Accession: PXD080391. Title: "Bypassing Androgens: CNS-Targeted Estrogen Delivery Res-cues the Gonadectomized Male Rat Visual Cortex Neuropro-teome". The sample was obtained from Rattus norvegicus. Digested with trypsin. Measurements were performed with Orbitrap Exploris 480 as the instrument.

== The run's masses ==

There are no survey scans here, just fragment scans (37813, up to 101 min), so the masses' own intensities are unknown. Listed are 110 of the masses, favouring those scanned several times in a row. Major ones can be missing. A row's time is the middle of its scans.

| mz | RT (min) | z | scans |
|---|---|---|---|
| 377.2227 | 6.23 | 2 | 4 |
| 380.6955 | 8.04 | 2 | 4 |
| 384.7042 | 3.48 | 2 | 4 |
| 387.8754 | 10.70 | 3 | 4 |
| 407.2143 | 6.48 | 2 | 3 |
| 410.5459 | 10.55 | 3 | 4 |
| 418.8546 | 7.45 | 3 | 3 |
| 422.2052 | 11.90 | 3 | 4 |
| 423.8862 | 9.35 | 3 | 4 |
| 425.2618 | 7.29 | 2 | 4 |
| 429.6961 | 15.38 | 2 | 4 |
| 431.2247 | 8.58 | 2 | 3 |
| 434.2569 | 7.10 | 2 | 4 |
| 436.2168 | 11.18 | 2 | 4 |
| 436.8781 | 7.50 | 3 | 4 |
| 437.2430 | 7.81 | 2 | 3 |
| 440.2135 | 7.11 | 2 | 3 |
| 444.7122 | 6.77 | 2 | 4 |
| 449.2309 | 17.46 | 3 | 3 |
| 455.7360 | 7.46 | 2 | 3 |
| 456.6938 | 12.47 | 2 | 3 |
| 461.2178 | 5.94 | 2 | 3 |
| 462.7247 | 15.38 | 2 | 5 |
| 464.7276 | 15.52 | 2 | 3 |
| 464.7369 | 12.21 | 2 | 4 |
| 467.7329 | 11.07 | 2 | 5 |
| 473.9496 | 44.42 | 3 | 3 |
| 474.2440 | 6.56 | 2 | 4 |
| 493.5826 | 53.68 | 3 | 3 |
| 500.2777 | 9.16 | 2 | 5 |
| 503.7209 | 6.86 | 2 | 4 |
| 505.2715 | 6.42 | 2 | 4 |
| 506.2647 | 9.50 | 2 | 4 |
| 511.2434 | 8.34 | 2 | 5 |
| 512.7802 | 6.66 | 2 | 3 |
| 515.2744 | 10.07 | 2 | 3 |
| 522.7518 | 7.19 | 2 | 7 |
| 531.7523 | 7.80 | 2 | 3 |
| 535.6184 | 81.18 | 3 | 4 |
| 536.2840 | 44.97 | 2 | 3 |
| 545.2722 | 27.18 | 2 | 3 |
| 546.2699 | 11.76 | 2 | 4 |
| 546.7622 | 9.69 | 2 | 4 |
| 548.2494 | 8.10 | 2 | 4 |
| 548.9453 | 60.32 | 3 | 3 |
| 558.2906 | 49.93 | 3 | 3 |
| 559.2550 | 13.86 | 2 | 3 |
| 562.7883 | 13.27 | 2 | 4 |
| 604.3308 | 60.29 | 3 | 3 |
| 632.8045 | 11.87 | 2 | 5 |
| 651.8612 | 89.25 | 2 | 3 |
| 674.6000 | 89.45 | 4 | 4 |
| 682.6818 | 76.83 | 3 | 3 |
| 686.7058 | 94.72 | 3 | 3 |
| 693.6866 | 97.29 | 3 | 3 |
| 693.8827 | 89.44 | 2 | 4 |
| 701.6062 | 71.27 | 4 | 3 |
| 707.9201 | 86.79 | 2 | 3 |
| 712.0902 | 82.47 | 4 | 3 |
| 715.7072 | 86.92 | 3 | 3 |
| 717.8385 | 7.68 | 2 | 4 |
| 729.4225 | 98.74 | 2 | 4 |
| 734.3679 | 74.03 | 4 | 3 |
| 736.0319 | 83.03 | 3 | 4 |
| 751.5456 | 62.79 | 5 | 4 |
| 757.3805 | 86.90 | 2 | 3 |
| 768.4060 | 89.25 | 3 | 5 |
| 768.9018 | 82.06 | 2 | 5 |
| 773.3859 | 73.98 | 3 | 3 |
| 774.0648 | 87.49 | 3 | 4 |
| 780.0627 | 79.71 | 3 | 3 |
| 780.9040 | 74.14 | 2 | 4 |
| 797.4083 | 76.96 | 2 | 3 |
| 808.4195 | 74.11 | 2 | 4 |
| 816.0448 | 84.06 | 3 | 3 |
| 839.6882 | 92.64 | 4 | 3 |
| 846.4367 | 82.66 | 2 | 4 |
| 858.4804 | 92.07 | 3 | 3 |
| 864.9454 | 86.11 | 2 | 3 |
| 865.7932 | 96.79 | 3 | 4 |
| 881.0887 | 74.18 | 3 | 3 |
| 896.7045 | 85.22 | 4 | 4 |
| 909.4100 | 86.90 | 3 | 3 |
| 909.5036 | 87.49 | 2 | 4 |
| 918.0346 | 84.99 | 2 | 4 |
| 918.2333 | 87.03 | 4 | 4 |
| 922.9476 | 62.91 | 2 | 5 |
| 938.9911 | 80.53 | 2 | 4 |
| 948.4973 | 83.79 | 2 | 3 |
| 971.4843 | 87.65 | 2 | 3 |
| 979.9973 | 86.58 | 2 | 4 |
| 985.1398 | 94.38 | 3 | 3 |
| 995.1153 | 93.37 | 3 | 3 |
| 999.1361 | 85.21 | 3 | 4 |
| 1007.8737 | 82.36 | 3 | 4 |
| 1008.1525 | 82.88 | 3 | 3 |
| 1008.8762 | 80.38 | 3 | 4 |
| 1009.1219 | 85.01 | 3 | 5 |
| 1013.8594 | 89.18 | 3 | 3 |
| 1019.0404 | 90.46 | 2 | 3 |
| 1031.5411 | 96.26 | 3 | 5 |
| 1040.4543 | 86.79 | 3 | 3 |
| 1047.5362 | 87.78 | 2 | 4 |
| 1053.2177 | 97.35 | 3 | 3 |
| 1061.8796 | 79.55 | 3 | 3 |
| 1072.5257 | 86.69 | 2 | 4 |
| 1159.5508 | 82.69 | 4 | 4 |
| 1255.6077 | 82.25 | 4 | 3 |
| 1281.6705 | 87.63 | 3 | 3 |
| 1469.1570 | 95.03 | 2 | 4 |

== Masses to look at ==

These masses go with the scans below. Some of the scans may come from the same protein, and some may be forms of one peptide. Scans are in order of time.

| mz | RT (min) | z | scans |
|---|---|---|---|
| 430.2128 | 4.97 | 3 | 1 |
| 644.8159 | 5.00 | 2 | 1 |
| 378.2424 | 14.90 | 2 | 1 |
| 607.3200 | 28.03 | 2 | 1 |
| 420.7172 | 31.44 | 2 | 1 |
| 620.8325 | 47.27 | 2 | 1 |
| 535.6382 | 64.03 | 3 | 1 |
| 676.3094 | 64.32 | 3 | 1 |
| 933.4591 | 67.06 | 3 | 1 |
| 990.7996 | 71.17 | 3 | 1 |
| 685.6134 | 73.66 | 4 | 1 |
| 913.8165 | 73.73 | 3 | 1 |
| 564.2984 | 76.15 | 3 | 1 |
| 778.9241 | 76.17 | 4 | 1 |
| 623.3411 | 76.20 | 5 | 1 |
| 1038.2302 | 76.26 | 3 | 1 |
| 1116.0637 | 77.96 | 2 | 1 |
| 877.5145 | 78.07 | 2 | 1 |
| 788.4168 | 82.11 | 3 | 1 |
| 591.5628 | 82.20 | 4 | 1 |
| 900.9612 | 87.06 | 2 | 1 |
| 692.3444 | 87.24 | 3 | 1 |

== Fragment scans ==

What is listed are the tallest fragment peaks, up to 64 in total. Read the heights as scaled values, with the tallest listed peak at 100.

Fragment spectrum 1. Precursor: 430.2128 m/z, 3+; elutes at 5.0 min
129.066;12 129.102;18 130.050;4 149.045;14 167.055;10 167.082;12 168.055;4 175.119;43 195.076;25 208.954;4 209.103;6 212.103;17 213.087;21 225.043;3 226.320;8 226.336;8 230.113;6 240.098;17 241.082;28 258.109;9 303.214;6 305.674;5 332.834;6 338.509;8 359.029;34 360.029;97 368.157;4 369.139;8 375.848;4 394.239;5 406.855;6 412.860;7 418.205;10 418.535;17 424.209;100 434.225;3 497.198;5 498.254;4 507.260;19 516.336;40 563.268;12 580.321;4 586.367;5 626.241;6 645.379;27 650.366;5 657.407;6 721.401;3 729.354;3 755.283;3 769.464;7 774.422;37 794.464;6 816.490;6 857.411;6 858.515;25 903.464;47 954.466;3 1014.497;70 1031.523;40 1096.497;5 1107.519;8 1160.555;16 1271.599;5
Best candidate: QEQEEEGRKR
Assignment confidence: 0.99
Source protein: Cytosolic acyl coenzyme A thioester hydrolase (Acot7, Q64559)
Ions assigned:
- y1, 175.119
- a2, 230.113
- b2-H2O, 240.098
- b2-NH3, 241.082
- b2, 258.109
- y2, 303.214
- b3-H2O, 368.157
- b3-NH3, 369.139
- precursor-H2O(3+), 424.209
- b4-H2O, 497.198
- y8-H2O(2+), 507.260
- y4, 516.336
- b5-H2O, 626.241
- y5, 645.379
- b6-H2O, 755.283
- y6, 774.422
- y7, 903.464
- y8-NH3, 1014.497
- y8, 1031.523
- b9-H2O, 1096.497
- y9, 1160.555

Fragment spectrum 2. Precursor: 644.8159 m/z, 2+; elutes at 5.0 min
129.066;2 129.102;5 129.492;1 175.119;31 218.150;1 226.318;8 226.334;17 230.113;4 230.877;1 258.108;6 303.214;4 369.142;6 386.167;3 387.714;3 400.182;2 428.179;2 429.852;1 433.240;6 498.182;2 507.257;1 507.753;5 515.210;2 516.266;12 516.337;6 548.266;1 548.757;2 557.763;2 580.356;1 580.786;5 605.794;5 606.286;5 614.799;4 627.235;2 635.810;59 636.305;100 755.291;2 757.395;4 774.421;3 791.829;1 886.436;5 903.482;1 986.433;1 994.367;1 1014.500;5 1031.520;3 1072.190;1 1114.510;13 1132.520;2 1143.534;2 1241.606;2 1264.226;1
The same neutral mass as scan 1, at another charge and at about the same time. Shared peaks include that scan's b2, y1, y2, y4, y6 and y8.
Best candidate: QEQEEEGRKR
Assignment confidence: 0.99
Source protein: Cytosolic acyl coenzyme A thioester hydrolase (Acot7, Q64559)
Ions assigned:
- y1, 175.119
- a2, 230.113
- b2, 258.108
- y2, 303.214
- b3-NH3, 369.142
- b3, 386.167
- y6(2+), 387.714
- b4-NH3, 498.182
- y8-H2O(2+), 507.257
- y8-NH3(2+), 507.753
- b4, 515.210
- y8(2+), 516.266
- y4, 516.337
- b9-H2O(2+), 548.757
- b9(2+), 557.763
- y9(2+), 580.786
- precursor-H2O(2+), 635.810
- precursor-NH3(2+), 636.305
- b6-H2O, 755.291
- y6-NH3, 757.395
- y6, 774.421
- y7-NH3, 886.436
- y8-NH3, 1014.500
- y8, 1031.520
- b9, 1114.510
- y9-NH3, 1143.534

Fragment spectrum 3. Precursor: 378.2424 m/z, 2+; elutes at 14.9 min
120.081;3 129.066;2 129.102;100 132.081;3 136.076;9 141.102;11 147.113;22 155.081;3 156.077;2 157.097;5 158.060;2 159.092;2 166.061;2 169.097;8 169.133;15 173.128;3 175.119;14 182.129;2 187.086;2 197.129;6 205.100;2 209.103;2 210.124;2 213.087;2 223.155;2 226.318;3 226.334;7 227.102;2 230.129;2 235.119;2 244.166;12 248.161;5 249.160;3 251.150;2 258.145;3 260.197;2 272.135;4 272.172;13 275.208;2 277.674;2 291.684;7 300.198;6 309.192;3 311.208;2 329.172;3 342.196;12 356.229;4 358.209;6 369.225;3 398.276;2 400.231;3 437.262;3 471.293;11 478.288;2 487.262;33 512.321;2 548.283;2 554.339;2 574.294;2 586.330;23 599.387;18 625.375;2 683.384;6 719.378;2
Best candidate: KVGINPK
Assignment confidence: 0.90
Source protein: Ceramide glucosyltransferase (Ugcg, Q9R0E0)
Ions assigned:
- y1-H2O, 129.102
- y1, 147.113
- y2, 244.166
- y3, 358.209
- b4, 398.276
- y4, 471.293
- b5, 512.321
Probably co-isolated: APVSQPR [z=2] - b2 169.097, y1 175.119, y2 272.172, y3 400.231, y4 487.262, y5 586.330, y6 683.384

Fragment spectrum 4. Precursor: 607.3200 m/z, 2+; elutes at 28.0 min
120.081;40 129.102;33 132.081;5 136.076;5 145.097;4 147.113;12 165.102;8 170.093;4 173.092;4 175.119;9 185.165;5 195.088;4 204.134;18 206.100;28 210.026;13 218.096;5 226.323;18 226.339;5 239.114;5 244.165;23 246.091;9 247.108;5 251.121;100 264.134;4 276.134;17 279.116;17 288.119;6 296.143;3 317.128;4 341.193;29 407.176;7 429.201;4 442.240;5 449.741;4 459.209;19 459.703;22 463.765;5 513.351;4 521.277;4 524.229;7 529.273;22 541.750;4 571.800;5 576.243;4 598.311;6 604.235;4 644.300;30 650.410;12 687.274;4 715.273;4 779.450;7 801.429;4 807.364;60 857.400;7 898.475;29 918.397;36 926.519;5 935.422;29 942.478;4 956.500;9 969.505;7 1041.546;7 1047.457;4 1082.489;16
Best candidate: ATDFEHRIPK
Assignment confidence: 0.99
Source protein: ATP-dependent 6-phosphofructokinase, platelet type (Pfkp, P47860)
Ions assigned:
- imm. F, 120.081
- y1-H2O, 129.102
- a2, 145.097
- y1, 147.113
- b2, 173.092
- y2, 244.165
- b3, 288.119
- b7(2+), 429.201
- y7(2+), 463.765
- y4, 513.351
- y8(2+), 521.277
- y9(2+), 571.800
- precursor-H2O(2+), 598.311
- y5, 650.410
- y6, 779.450
- b7, 857.400
- y7, 926.519
- y8, 1041.546

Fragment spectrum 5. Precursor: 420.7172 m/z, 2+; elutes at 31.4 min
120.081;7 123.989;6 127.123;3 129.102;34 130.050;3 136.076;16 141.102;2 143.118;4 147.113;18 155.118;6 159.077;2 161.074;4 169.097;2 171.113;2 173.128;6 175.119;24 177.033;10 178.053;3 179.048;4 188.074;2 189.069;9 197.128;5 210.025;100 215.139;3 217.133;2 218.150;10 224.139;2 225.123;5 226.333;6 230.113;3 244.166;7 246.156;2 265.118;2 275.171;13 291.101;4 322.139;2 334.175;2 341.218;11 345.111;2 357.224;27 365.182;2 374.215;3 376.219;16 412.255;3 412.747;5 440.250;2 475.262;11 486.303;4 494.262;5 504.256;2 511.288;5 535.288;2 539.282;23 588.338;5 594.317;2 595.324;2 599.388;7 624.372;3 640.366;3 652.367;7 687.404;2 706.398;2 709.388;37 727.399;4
Best candidate: MGIYTGAK
Assignment confidence: 0.99
Source protein: ATP-dependent 6-phosphofructokinase, platelet type (Pfkp, P47860)
Ions assigned:
- y1-H2O, 129.102
- imm. Y, 136.076
- y1, 147.113
- a2, 161.074
- b2, 189.069
- y2, 218.150
- TGA internal, 230.113
- y3, 275.171
- YTG internal, 322.139
- GIY internal, 334.175
- y4, 376.219
- y5, 539.282
- y6, 652.367
- y7, 709.388

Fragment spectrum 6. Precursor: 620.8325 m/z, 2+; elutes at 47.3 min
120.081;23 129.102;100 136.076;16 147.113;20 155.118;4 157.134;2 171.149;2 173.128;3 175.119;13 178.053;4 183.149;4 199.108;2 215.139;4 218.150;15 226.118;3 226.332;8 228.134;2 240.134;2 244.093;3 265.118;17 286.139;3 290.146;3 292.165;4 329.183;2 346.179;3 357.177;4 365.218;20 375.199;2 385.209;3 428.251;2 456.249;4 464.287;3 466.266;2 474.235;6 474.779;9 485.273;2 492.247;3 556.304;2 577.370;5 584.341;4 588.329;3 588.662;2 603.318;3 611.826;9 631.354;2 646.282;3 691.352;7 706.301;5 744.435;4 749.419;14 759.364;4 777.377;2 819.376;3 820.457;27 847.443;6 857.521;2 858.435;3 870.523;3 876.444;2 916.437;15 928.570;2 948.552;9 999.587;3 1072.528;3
Best candidate: EYKAGDLVFAK
Assignment confidence: 0.99
Source protein: Hepatoma-derived growth factor-related protein 3 (Hdgfl3, Q923W4)
Ions assigned:
- imm. F, 120.081
- y1-H2O, 129.102
- imm. Y, 136.076
- y1, 147.113
- y2, 218.150
- AGD internal, 244.093
- a2, 265.118
- GDL internal, 286.139
- YK internal, 292.165
- AGDL internal, 357.177
- y3, 365.218
- GDLV internal, 385.209
- y4, 464.287
- y9-NH3(2+), 466.266
- b4-H2O, 474.235
- y9(2+), 474.779
- b4, 492.247
- y5, 577.370
- precursor-H2O(2+), 611.826
- b6-H2O, 646.282
- y7, 749.419
- b7-H2O, 759.364
- b7, 777.377
- y8, 820.457
- b8-H2O, 858.435
- b8, 876.444
- y9, 948.552
Probably co-isolated: HVSPAGAAVGVPLSEDEAR [z=3] - y1 175.119, y3 375.199, b8 691.352, y6 706.301, b10 847.443, y8 916.437, y10 1072.528

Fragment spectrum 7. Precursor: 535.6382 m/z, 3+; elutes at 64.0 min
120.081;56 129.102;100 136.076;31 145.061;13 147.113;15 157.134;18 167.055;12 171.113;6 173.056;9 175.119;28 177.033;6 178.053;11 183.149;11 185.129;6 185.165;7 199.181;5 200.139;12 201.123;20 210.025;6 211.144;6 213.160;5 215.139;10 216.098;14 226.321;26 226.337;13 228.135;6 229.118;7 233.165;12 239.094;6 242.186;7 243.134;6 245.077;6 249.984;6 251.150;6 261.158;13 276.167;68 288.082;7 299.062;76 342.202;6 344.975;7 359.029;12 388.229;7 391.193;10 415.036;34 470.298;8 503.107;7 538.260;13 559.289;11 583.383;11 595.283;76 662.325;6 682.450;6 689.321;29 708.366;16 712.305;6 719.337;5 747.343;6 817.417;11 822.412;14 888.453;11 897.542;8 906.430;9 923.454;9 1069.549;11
Best candidate: IKELVVTNLGFDTR
Assignment confidence: 0.98
Source protein: ATP-dependent 6-phosphofructokinase, platelet type (Pfkp, P47860)
Ions assigned:
- imm. F, 120.081
- y1, 175.119
- b2, 242.186
- y2, 276.167
- ELV internal, 342.202
- y3, 391.193
- KELV internal, 470.298
- y4, 538.260
- b5, 583.383
- y5, 595.283
- b6, 682.450
- y6, 708.366
- y7, 822.412
- b8, 897.542
- y8-NH3, 906.430
- y8, 923.454

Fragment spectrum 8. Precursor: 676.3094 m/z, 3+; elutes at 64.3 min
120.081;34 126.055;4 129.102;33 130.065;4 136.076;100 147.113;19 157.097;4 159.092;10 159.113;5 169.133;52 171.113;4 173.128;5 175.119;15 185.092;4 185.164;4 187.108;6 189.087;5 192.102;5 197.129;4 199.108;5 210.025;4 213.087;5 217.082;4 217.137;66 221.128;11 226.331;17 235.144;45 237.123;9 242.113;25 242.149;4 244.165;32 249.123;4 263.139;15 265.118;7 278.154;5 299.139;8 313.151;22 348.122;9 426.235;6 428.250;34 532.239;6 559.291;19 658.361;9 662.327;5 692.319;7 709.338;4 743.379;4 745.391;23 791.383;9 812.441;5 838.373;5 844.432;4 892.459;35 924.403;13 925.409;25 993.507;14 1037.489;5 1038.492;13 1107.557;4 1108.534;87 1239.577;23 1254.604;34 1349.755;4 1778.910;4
Best candidate: VYYTMDPTQHVNNWMK
Assignment confidence: 0.90
Source protein: protein-tyrosine-phosphatase (Ptprd, A0ABK0LD14)
Ions assigned:
- y1-H2O, 129.102
- imm. Y, 136.076
- y1, 147.113
- imm. W, 159.092
- a2, 235.144
- b2, 263.139
- y2, 278.154
- TMD internal, 348.122
- y5, 692.319
- y6, 791.383
- y10, 1254.604

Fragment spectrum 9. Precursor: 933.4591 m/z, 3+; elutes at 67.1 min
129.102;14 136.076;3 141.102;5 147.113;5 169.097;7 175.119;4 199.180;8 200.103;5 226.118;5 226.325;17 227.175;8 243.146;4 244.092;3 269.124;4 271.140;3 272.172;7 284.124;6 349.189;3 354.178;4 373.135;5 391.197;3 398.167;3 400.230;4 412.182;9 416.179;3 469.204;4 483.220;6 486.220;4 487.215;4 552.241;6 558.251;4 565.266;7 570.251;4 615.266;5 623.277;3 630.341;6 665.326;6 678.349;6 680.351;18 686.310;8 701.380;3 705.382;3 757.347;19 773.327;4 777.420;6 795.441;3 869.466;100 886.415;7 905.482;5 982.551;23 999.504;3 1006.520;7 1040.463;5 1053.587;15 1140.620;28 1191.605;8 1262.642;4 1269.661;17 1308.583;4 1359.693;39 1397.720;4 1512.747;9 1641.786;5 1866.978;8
Best candidate: AAGASEAQAPGEQASLPAGQTQVLSEMAK
Assignment confidence: 0.99
Source protein: GOLD domain-containing protein (Tmed8, A0ABK0M1P8)
Ions assigned:
- y1-H2O, 129.102
- y1, 147.113
- b3, 200.103
- APG internal, 226.118
- a4, 243.146
- b4, 271.140
- PGE internal, 284.124
- y3, 349.189
- QAPG internal, 354.178
- PGEQ internal, 412.182
- SEAQ internal, 416.179
- b6-H2O, 469.204
- PGEQA internal, 483.220
- b6, 487.215
- b7, 558.251
- y5, 565.266
- PGEQAS internal, 570.251
- y6, 678.349
- y13(2+), 680.351
- b8, 686.310
- b9, 757.347
- y7, 777.420
- y8, 905.482
- y9, 1006.520
- b12, 1040.463
- y11, 1191.605
- y12, 1262.642
- b15-H2O, 1308.583
- y13, 1359.693

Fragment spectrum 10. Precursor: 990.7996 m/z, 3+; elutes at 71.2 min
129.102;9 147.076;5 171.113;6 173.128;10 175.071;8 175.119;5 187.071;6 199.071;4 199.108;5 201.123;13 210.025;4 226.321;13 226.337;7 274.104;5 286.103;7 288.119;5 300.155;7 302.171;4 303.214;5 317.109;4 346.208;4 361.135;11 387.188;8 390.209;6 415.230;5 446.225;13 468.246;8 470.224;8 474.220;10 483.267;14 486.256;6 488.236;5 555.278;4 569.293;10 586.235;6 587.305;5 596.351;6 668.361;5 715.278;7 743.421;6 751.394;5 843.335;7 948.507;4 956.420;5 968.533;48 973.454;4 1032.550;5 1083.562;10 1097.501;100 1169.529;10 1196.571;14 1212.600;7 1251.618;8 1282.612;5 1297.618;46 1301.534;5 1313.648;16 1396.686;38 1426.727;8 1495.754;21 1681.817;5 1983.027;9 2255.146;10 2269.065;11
Best candidate: SSEGLVEPTEEEEQLTEDPQFLHQAK
Assignment confidence: 0.99
Source protein: Synapse-associated protein 1 (Syap1, A6K2N4)
Ions assigned:
- y1-H2O, 129.102
- a2, 147.076
- b2, 175.071
- y2-NH3, 201.123
- SEG internal, 274.104
- b3-H2O, 286.103
- EGL internal, 300.155
- y3, 346.208
- b4, 361.135
- SEGL internal, 387.188
- a5, 446.225
- b5, 474.220
- y4, 483.267
- b6-H2O, 555.278
- PTEEE internal, 586.235
- y5, 596.351
- PTEEEE internal, 715.278
- y6, 743.421
- y8, 968.533
- y9, 1083.562
- y10, 1212.600
- y11, 1313.648
- y12, 1426.727
- y19, 2269.065

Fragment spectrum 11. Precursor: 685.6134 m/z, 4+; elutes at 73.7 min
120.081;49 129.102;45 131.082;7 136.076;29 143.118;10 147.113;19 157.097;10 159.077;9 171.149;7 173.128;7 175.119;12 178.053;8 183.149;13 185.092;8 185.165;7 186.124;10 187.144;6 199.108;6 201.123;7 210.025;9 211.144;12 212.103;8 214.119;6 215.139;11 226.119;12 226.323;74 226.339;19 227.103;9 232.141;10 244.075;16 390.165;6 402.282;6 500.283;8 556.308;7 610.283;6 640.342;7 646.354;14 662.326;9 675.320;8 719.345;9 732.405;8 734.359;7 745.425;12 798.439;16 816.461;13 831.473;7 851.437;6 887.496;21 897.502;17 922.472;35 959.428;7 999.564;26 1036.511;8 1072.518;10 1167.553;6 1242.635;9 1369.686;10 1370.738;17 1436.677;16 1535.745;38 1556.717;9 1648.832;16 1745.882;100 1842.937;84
Best candidate: NVDKVLEVPPIVYLRQEQEEEGR
Assignment confidence: 0.90
Source protein: Cytosolic acyl coenzyme A thioester hydrolase (Acot7, Q64559)
Ions assigned:
- imm. Y, 136.076
- y1, 175.119
- a2, 186.124
- b2, 214.119
- y2, 232.141
- b5, 556.308
- b7, 798.439
- b8, 897.502
- y11, 1436.677
- y12, 1535.745
- y13, 1648.832
- y14, 1745.882
- y15, 1842.937

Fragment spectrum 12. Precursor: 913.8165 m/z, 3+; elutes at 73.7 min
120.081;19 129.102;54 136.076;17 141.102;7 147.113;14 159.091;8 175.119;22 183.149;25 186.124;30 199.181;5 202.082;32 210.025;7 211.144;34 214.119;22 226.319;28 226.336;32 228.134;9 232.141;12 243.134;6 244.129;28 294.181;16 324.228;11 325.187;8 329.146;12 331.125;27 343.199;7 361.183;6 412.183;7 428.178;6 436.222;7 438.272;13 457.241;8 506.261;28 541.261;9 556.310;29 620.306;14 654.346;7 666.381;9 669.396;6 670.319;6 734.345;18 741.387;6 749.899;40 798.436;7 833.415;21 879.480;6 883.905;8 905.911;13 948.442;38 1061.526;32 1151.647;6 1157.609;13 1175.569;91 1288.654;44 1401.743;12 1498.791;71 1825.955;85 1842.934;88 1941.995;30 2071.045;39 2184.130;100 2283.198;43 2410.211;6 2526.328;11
Same neutral mass as scan 11, at another charge and at about the same time. Shared peaks include scan 11's b2, b5, b7, y1, y2 and y15.
Best candidate: NVDKVLEVPPIVYLRQEQEEEGR
Assignment confidence: 0.90
Source protein: Cytosolic acyl coenzyme A thioester hydrolase (Acot7, Q64559)
Ions assigned:
- imm. Y, 136.076
- y1, 175.119
- a2, 186.124
- b2, 214.119
- y2, 232.141
- VPP internal, 294.181
- b3, 329.146
- VDK internal, 343.199
- y3, 361.183
- b4, 457.241
- b5, 556.310
- b6, 669.396
- b7, 798.436
- y15, 1842.934
- y16, 1941.995
- y17, 2071.045
- y18, 2184.130
- y19, 2283.198
- y21, 2526.328

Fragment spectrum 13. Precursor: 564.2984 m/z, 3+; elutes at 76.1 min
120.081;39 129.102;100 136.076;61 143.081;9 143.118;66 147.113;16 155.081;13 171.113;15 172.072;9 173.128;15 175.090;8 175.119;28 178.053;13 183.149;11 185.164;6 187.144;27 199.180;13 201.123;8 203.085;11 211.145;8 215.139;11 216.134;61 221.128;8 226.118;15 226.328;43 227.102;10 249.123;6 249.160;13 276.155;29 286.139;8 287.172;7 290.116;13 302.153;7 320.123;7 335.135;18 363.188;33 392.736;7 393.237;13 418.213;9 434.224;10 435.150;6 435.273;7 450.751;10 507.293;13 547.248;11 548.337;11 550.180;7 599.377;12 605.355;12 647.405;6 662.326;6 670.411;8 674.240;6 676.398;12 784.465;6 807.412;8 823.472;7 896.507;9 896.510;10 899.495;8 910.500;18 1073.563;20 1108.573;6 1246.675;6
Best candidate: GLGNYLYSFASAATKK
Assignment confidence: 0.90
Source protein: Synapse-associated protein 1 (Syap1, A6K2N4)
Ions assigned:
- imm. F, 120.081
- y1-H2O, 129.102
- imm. Y, 136.076
- a2, 143.118
- y1, 147.113
- b2, 171.113
- GNY internal, 335.135
- y7, 676.398
- y8, 823.472
- y9, 910.500
- y10, 1073.563
Probably co-isolated: LGDLLKDHGSPLLPEAPLLEK [z=4] - y2 276.155, b3 286.139, y5 599.377, y6 670.411, y8 896.507, b12 1246.675

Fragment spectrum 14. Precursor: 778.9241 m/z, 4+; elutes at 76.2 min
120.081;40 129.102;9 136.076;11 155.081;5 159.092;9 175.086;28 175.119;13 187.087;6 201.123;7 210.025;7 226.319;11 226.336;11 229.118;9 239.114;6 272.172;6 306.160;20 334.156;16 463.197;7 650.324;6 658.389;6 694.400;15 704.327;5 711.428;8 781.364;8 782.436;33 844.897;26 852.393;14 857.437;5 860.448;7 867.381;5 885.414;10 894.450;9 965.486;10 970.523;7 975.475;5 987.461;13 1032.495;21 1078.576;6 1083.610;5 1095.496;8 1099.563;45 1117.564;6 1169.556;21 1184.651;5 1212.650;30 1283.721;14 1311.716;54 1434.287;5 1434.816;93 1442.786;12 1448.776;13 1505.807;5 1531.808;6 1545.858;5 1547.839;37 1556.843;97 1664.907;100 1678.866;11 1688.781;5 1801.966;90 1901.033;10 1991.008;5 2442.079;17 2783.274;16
Best candidate: LDLERETIELVHTEPTNVAQLPSRVPR
Assignment confidence: 0.99
Source protein: Twinfilin actin-binding protein 2 (Twf2, A0A8I6A2H9)
Ions assigned:
- y1, 175.119
- a2, 201.123
- b2, 229.118
- HT internal, 239.114
- y2, 272.172
- y6-NH3, 694.400
- y6, 711.428
- y14(2+), 782.436
- b7, 857.437
- b8, 970.523
- b9, 1099.563
- a10, 1184.651
- b10, 1212.650
- a11, 1283.721
- b11, 1311.716
- y13, 1434.816
- y25(2+), 1442.786
- b12, 1448.776
- b13-H2O, 1531.808
- y14-H2O, 1545.858
- precursor(2+), 1556.843
- y15, 1664.907
- b14, 1678.866
- y16, 1801.966
- y17, 1901.033
- b17, 1991.008
Probably co-isolated: FWEVISDEHGIDPTGTYHGDSDLQLER [z=4] - b2 334.156, b3 463.197, y5 658.389, y7 860.448, y8 975.475, y9 1032.495, y10 1169.556, y15 1688.781, y22 2442.079, y25 2783.274

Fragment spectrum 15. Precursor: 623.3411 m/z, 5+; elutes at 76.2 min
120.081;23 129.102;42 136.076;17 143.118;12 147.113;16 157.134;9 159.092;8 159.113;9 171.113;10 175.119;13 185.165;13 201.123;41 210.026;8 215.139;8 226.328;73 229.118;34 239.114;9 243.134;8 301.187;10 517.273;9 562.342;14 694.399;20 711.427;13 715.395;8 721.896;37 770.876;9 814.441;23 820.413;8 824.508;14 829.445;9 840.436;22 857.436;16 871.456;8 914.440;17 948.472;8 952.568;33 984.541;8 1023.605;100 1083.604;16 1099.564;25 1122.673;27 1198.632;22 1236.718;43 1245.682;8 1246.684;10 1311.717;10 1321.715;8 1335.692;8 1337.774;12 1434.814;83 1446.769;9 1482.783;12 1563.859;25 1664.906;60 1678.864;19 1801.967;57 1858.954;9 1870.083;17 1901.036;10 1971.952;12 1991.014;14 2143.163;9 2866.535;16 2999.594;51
The same neutral mass as scan 14, at another charge and at about the same time. Shared peaks include scan 14's b14, b17, y1, y6, y13, y15, y16 and y17.
Best candidate: LDLERETIELVHTEPTNVAQLPSRVPR
Assignment confidence: 0.99
Source protein: Twinfilin actin-binding protein 2 (Twf2, A0A8I6A2H9)
Ions assigned:
- VA-CO internal, 143.118
- VA internal, 171.113
- y1, 175.119
- a2, 201.123
- TI internal, 215.139
- b2, 229.118
- HT internal, 239.114
- LE internal, 243.134
- b13(3+), 517.273
- y6-NH3, 694.399
- y6, 711.427
- y7, 824.508
- y22(3+), 829.445
- b7, 857.436
- y8, 952.568
- y9, 1023.605
- b9, 1099.564
- y10, 1122.673
- y11, 1236.718
- b11, 1311.717
- y23(2+), 1321.715
- y12, 1337.774
- y13, 1434.814
- y14, 1563.859
- y15, 1664.906
- b14, 1678.864
- y16, 1801.967
- b16-H2O, 1858.954
- y17, 1901.036
- b17, 1991.014
- y19, 2143.163
- y25-H2O, 2866.535
- y26, 2999.594

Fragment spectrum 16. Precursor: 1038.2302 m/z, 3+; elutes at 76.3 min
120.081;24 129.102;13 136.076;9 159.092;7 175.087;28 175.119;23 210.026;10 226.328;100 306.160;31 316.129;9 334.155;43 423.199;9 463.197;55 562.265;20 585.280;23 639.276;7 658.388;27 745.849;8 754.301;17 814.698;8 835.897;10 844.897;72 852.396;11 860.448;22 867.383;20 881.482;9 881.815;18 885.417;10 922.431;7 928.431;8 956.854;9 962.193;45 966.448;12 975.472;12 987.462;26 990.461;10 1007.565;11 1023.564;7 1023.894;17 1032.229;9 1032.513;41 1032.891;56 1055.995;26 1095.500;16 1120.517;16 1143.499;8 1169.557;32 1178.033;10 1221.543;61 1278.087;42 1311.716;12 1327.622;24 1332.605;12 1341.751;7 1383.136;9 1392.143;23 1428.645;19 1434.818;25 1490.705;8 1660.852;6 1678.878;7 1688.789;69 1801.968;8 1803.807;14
The same neutral mass as scan 15, in a different charge state and at about the same time. Shared peaks include scan 15's b11, b14, y1, y13 and y16.
Best candidate: LDLERETIELVHTEPTNVAQLPSRVPR
Assignment confidence: 0.60
Source protein: Twinfilin actin-binding protein 2 (Twf2, A0A8I6A2H9), if the peptide is right
Ions assigned:
- y1, 175.119
- y25(3+), 962.193
- y18(2+), 1007.565
- precursor-H2O(3+), 1032.229
- b11, 1311.716
- y13, 1434.818
- b14-H2O, 1660.852
- b14, 1678.878
- y16, 1801.968

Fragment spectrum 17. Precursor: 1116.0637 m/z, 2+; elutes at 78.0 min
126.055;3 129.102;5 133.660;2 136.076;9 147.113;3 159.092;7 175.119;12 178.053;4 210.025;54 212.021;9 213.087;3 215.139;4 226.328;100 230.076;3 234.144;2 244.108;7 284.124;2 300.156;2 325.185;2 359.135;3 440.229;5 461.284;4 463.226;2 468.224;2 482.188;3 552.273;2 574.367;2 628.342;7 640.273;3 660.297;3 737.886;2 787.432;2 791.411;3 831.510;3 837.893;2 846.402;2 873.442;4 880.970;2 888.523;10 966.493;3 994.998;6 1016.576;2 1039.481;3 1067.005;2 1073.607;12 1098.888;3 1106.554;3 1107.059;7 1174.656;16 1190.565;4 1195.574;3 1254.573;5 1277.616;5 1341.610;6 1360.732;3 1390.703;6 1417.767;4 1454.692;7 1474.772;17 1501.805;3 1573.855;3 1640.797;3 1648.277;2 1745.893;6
Best candidate: EIGWGDVGGWTGQGGSILGTKR
Assignment confidence: 0.99
Source protein: ATP-dependent 6-phosphofructokinase, platelet type (Pfkp, P47860)
Ions assigned:
- imm. W, 159.092
- y1, 175.119
- a2, 215.139
- b3, 300.156
- WGD internal, 359.135
- y4, 461.284
- b4-H2O, 468.224
- y5, 574.367
- b6-H2O, 640.273
- y15(2+), 737.886
- y16(2+), 787.432
- y8, 831.510
- y18(2+), 873.442
- y9, 888.523
- y19(2+), 966.493
- y20(2+), 994.998
- y10, 1016.576
- b10-H2O, 1039.481
- y11, 1073.607
- precursor-H2O(2+), 1107.059
- y12, 1174.656
- y13, 1360.732
- y14, 1417.767
- y15, 1474.772
- y16, 1573.855
- y18, 1745.893

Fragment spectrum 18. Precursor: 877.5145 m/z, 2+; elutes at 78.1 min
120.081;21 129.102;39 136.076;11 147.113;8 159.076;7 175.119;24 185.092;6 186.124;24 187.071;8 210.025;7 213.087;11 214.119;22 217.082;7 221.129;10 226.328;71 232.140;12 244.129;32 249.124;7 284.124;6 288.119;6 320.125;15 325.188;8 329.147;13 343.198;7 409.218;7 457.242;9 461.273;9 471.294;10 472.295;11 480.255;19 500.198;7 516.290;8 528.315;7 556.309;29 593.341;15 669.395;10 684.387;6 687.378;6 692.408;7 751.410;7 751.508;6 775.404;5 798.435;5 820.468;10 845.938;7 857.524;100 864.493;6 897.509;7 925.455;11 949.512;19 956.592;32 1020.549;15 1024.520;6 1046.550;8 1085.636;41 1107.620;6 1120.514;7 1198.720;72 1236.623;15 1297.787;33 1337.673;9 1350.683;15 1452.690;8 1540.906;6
Against scan 11, the neutral mass is about 985.41 Da lighter. The peaks in common include scan 11's b2, b5, b7, b8 and y1. Moved by the same mass: scan 11's y15 to 857.524 (y7 here).
Best candidate: NVDKVLEVPPIVYLR
Assignment confidence: 0.99
Source protein: Cytosolic acyl coenzyme A thioester hydrolase (Acot7, Q64559)
Ions assigned:
- imm. Y, 136.076
- y1, 175.119
- a2, 186.124
- b2, 214.119
- DK internal, 244.129
- b3, 329.147
- VDK internal, 343.198
- b4, 457.242
- a5, 528.315
- b5, 556.309
- b6, 669.395
- b7, 798.435
- y7, 857.524
- b8, 897.509
- y8, 956.592
- y9, 1085.636
- y10, 1198.720
- y11, 1297.787
- y13, 1540.906
Probably co-isolated: ETADTDTAEQVIASFR [z=2] - y3 409.218, y4 480.255, y5 593.341, y6 692.408, y7 820.468, y8 949.512, y9 1020.549, y11 1236.623, y12 1337.673, y13 1452.690

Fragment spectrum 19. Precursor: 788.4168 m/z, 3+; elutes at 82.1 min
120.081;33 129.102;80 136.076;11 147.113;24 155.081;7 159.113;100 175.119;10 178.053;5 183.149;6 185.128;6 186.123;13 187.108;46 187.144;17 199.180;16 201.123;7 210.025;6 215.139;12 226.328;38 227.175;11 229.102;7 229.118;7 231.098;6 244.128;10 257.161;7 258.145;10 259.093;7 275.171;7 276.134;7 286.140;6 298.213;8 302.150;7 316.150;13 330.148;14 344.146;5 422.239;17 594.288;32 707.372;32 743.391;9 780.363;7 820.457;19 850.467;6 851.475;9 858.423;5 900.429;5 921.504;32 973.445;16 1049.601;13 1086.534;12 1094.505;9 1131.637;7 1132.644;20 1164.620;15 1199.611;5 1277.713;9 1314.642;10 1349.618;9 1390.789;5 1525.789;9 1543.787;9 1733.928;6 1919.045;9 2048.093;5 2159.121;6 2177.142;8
Best candidate: SVEEGKIDDILDKTIIGDFQK
Assignment confidence: 0.99
Source protein: Synapse-associated protein 1 (Syap1, A6K2N4)
Ions assigned:
- imm. F, 120.081
- y1-H2O, 129.102
- y1, 147.113
- a2, 159.113
- GK internal, 186.123
- b2, 187.108
- TI-CO internal, 187.144
- IL-CO internal, 199.180
- VE-CO internal, 201.123
- TI internal, 215.139
- IL internal, 227.175
- VE internal, 229.118
- EE-CO internal, 231.098
- DK internal, 244.128
- y2-H2O, 257.161
- y2-NH3, 258.145
- EE internal, 259.093
- y2, 275.171
- FQ internal, 276.134
- IGD internal, 286.140
- b3, 316.150
- IDD internal, 344.146
- y3, 422.239
- y5, 594.288
- y6, 707.372
- b7, 743.391
- y7, 820.457
- b8, 858.423
- y8, 921.504
- b9, 973.445
- y9, 1049.601
- b10, 1086.534
- y10, 1164.620
- b11, 1199.611
- y11, 1277.713
- b12, 1314.642
- y12, 1390.789
- b14-H2O, 1525.789
- b14, 1543.787
- y15, 1733.928
- y17, 1919.045
- y18, 2048.093
- y19-H2O, 2159.121
- y19, 2177.142

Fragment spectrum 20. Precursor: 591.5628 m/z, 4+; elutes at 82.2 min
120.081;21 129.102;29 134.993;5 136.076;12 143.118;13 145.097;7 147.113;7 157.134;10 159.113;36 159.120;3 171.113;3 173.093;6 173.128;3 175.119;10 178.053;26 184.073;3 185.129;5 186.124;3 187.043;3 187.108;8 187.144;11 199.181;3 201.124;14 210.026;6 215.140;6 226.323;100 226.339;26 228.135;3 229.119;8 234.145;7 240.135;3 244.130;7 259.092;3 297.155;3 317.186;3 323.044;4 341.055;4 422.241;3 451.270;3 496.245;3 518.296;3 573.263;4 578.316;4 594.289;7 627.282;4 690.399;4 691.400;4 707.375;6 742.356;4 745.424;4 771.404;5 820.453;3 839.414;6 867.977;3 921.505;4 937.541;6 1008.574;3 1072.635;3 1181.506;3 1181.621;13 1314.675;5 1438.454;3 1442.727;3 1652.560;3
Same neutral mass as scan 19, in a different charge state and at about the same time. Shared peaks include scan 19's b2, y1, y3, y5, y6, y7 and y8.
Best candidate: SVEEGKIDDILDKTIIGDFQK
Assignment confidence: 0.90
Source protein: Synapse-associated protein 1 (Syap1, A6K2N4)
Ions assigned:
- imm. F, 120.081
- y1-H2O, 129.102
- y1, 147.113
- a2, 159.113
- b2, 187.108
- y3, 422.241
- y5, 594.289
- y6, 707.375
- y7, 820.453
- y8, 921.505
- b13, 1442.727

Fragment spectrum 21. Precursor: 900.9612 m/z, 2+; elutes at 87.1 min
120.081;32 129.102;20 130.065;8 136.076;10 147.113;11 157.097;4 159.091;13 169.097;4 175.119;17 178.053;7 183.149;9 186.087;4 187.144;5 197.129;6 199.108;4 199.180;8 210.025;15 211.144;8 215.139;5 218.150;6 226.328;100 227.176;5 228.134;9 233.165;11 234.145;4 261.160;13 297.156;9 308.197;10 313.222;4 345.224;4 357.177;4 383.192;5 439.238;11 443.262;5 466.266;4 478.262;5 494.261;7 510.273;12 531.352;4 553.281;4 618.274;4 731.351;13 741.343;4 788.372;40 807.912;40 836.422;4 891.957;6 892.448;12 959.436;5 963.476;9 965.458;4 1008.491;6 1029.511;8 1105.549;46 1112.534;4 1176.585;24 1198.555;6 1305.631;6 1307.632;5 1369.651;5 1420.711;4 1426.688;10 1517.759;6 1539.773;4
Best candidate: VSPPLMAPPC(cam)VWTFAK
Assignment confidence: 0.99
Source protein: GOLD domain-containing protein (Tmed8, A0ABK0M1P8)
Ions assigned:
- imm. F, 120.081
- y1-H2O, 129.102
- y1, 147.113
- imm. W, 159.091
- b2-H2O, 169.097
- y2, 218.150
- PPL internal, 308.197
- PPLM internal, 439.238
- y4, 466.266
- PPLMA internal, 510.273
- y9(2+), 553.281
- PPC(cam)VWT internal, 741.343
- y14(2+), 807.912
- precursor-H2O(2+), 891.957
- precursor-NH3(2+), 892.448
- y8, 1008.491
- y9, 1105.549
- y10, 1176.585
- y11, 1307.632
- y12, 1420.711
- y13, 1517.759

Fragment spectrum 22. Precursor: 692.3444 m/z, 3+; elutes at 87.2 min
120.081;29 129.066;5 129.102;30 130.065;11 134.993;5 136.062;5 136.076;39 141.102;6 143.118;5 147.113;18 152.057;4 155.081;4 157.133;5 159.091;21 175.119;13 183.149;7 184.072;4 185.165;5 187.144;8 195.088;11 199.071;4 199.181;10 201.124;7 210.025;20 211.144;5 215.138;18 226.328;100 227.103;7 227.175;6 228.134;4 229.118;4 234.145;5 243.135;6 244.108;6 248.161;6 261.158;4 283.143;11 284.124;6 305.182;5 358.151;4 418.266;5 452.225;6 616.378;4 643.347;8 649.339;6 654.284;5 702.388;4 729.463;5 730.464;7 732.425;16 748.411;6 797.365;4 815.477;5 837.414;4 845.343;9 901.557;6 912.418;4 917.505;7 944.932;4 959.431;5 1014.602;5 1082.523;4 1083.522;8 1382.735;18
Compared with scan 17, the neutral mass is about 156.10 Da lighter. Shifted by that mass: scan 17's y4 to 305.182 (y3 here), y5 to 418.266 (y4 here), y9 to 732.425 (y8 here), y11 to 917.505 (y10 here).
Best candidate: EIGWGDVGGWTGQGGSILGTK
Assignment confidence: 0.90
Source protein: ATP-dependent 6-phosphofructokinase, platelet type (Pfkp, P47860)
Ions assigned:
- y1-H2O, 129.102
- y1, 147.113
- imm. W, 159.091
- y4-NH3(2+), 201.124
- a2, 215.138
- b2, 243.135
- y2, 248.161
- y3, 305.182
- y4, 418.266
- y8, 732.425
- y10, 917.505
Probably co-isolated: GHYTEGAELVDAVLDVVRK [z=3] - b2 195.088, b3 358.151, y5 616.378, y6 729.463, b8 845.343

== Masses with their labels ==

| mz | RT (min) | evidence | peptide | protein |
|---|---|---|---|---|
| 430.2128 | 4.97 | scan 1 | QEQEEEGRKR | Acot7 |
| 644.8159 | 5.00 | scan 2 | QEQEEEGRKR | Acot7 |
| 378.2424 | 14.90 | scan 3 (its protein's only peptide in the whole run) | KVGINPK | Ugcg (rests on one peptide) |
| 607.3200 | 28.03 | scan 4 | ATDFEHRIPK | Pfkp |
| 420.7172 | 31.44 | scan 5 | MGIYTGAK | Pfkp |
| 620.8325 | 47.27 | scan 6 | EYKAGDLVFAK | Hdgfl3 |
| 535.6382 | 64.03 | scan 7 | IKELVVTNLGFDTR | Pfkp |
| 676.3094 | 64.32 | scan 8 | VYYTMDPTQHVNNWMK | Ptprd |
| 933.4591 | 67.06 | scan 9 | AAGASEAQAPGEQASLPAGQTQVLSEMAK | Tmed8 |
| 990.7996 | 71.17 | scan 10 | SSEGLVEPTEEEEQLTEDPQFLHQAK | Syap1 |
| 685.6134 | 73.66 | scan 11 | NVDKVLEVPPIVYLRQEQEEEGR | Acot7 |
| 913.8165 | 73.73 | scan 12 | NVDKVLEVPPIVYLRQEQEEEGR | Acot7 |
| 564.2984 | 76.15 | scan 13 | GLGNYLYSFASAATKK | Syap1 |
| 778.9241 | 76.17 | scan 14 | LDLERETIELVHTEPTNVAQLPSRVPR | Twf2 |
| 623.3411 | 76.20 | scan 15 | LDLERETIELVHTEPTNVAQLPSRVPR | Twf2 |
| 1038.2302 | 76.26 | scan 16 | LDLERETIELVHTEPTNVAQLPSRVPR (uncertain) | Twf2, if the peptide is right |
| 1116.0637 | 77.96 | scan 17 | EIGWGDVGGWTGQGGSILGTKR | Pfkp |
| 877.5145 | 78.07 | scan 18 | NVDKVLEVPPIVYLR | Acot7 |
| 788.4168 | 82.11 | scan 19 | SVEEGKIDDILDKTIIGDFQK | Syap1 |
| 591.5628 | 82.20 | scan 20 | SVEEGKIDDILDKTIIGDFQK | Syap1 |
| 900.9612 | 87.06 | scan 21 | VSPPLMAPPC(cam)VWTFAK | Tmed8 |
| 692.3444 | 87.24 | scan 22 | EIGWGDVGGWTGQGGSILGTK | Pfkp |

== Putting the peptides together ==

- Scans 1, 2, 11, 12 and 18: 3 peptides of Cytosolic acyl coenzyme A thioester hydrolase (Acot7, Q64559). These scans cover residues 170-194 of its 381 residues.
- Scans 4, 5, 7, 17 and 22: 5 peptides of ATP-dependent 6-phosphofructokinase, platelet type (Pfkp, P47860). These scans cover residues 49-56, 288-301, 460-481 and 738-747 of its 788 residues.
- Scans 9 and 21: 2 peptides of GOLD domain-containing protein (Tmed8, A0ABK0M1P8). These scans cover residues 85-113 and 153-168 of its 326 residues.
- Scans 10, 13, 19 and 20: 3 peptides of Synapse-associated protein 1 (Syap1, A6K2N4). These scans cover residues 39-80 and 95-115 of its 360 residues.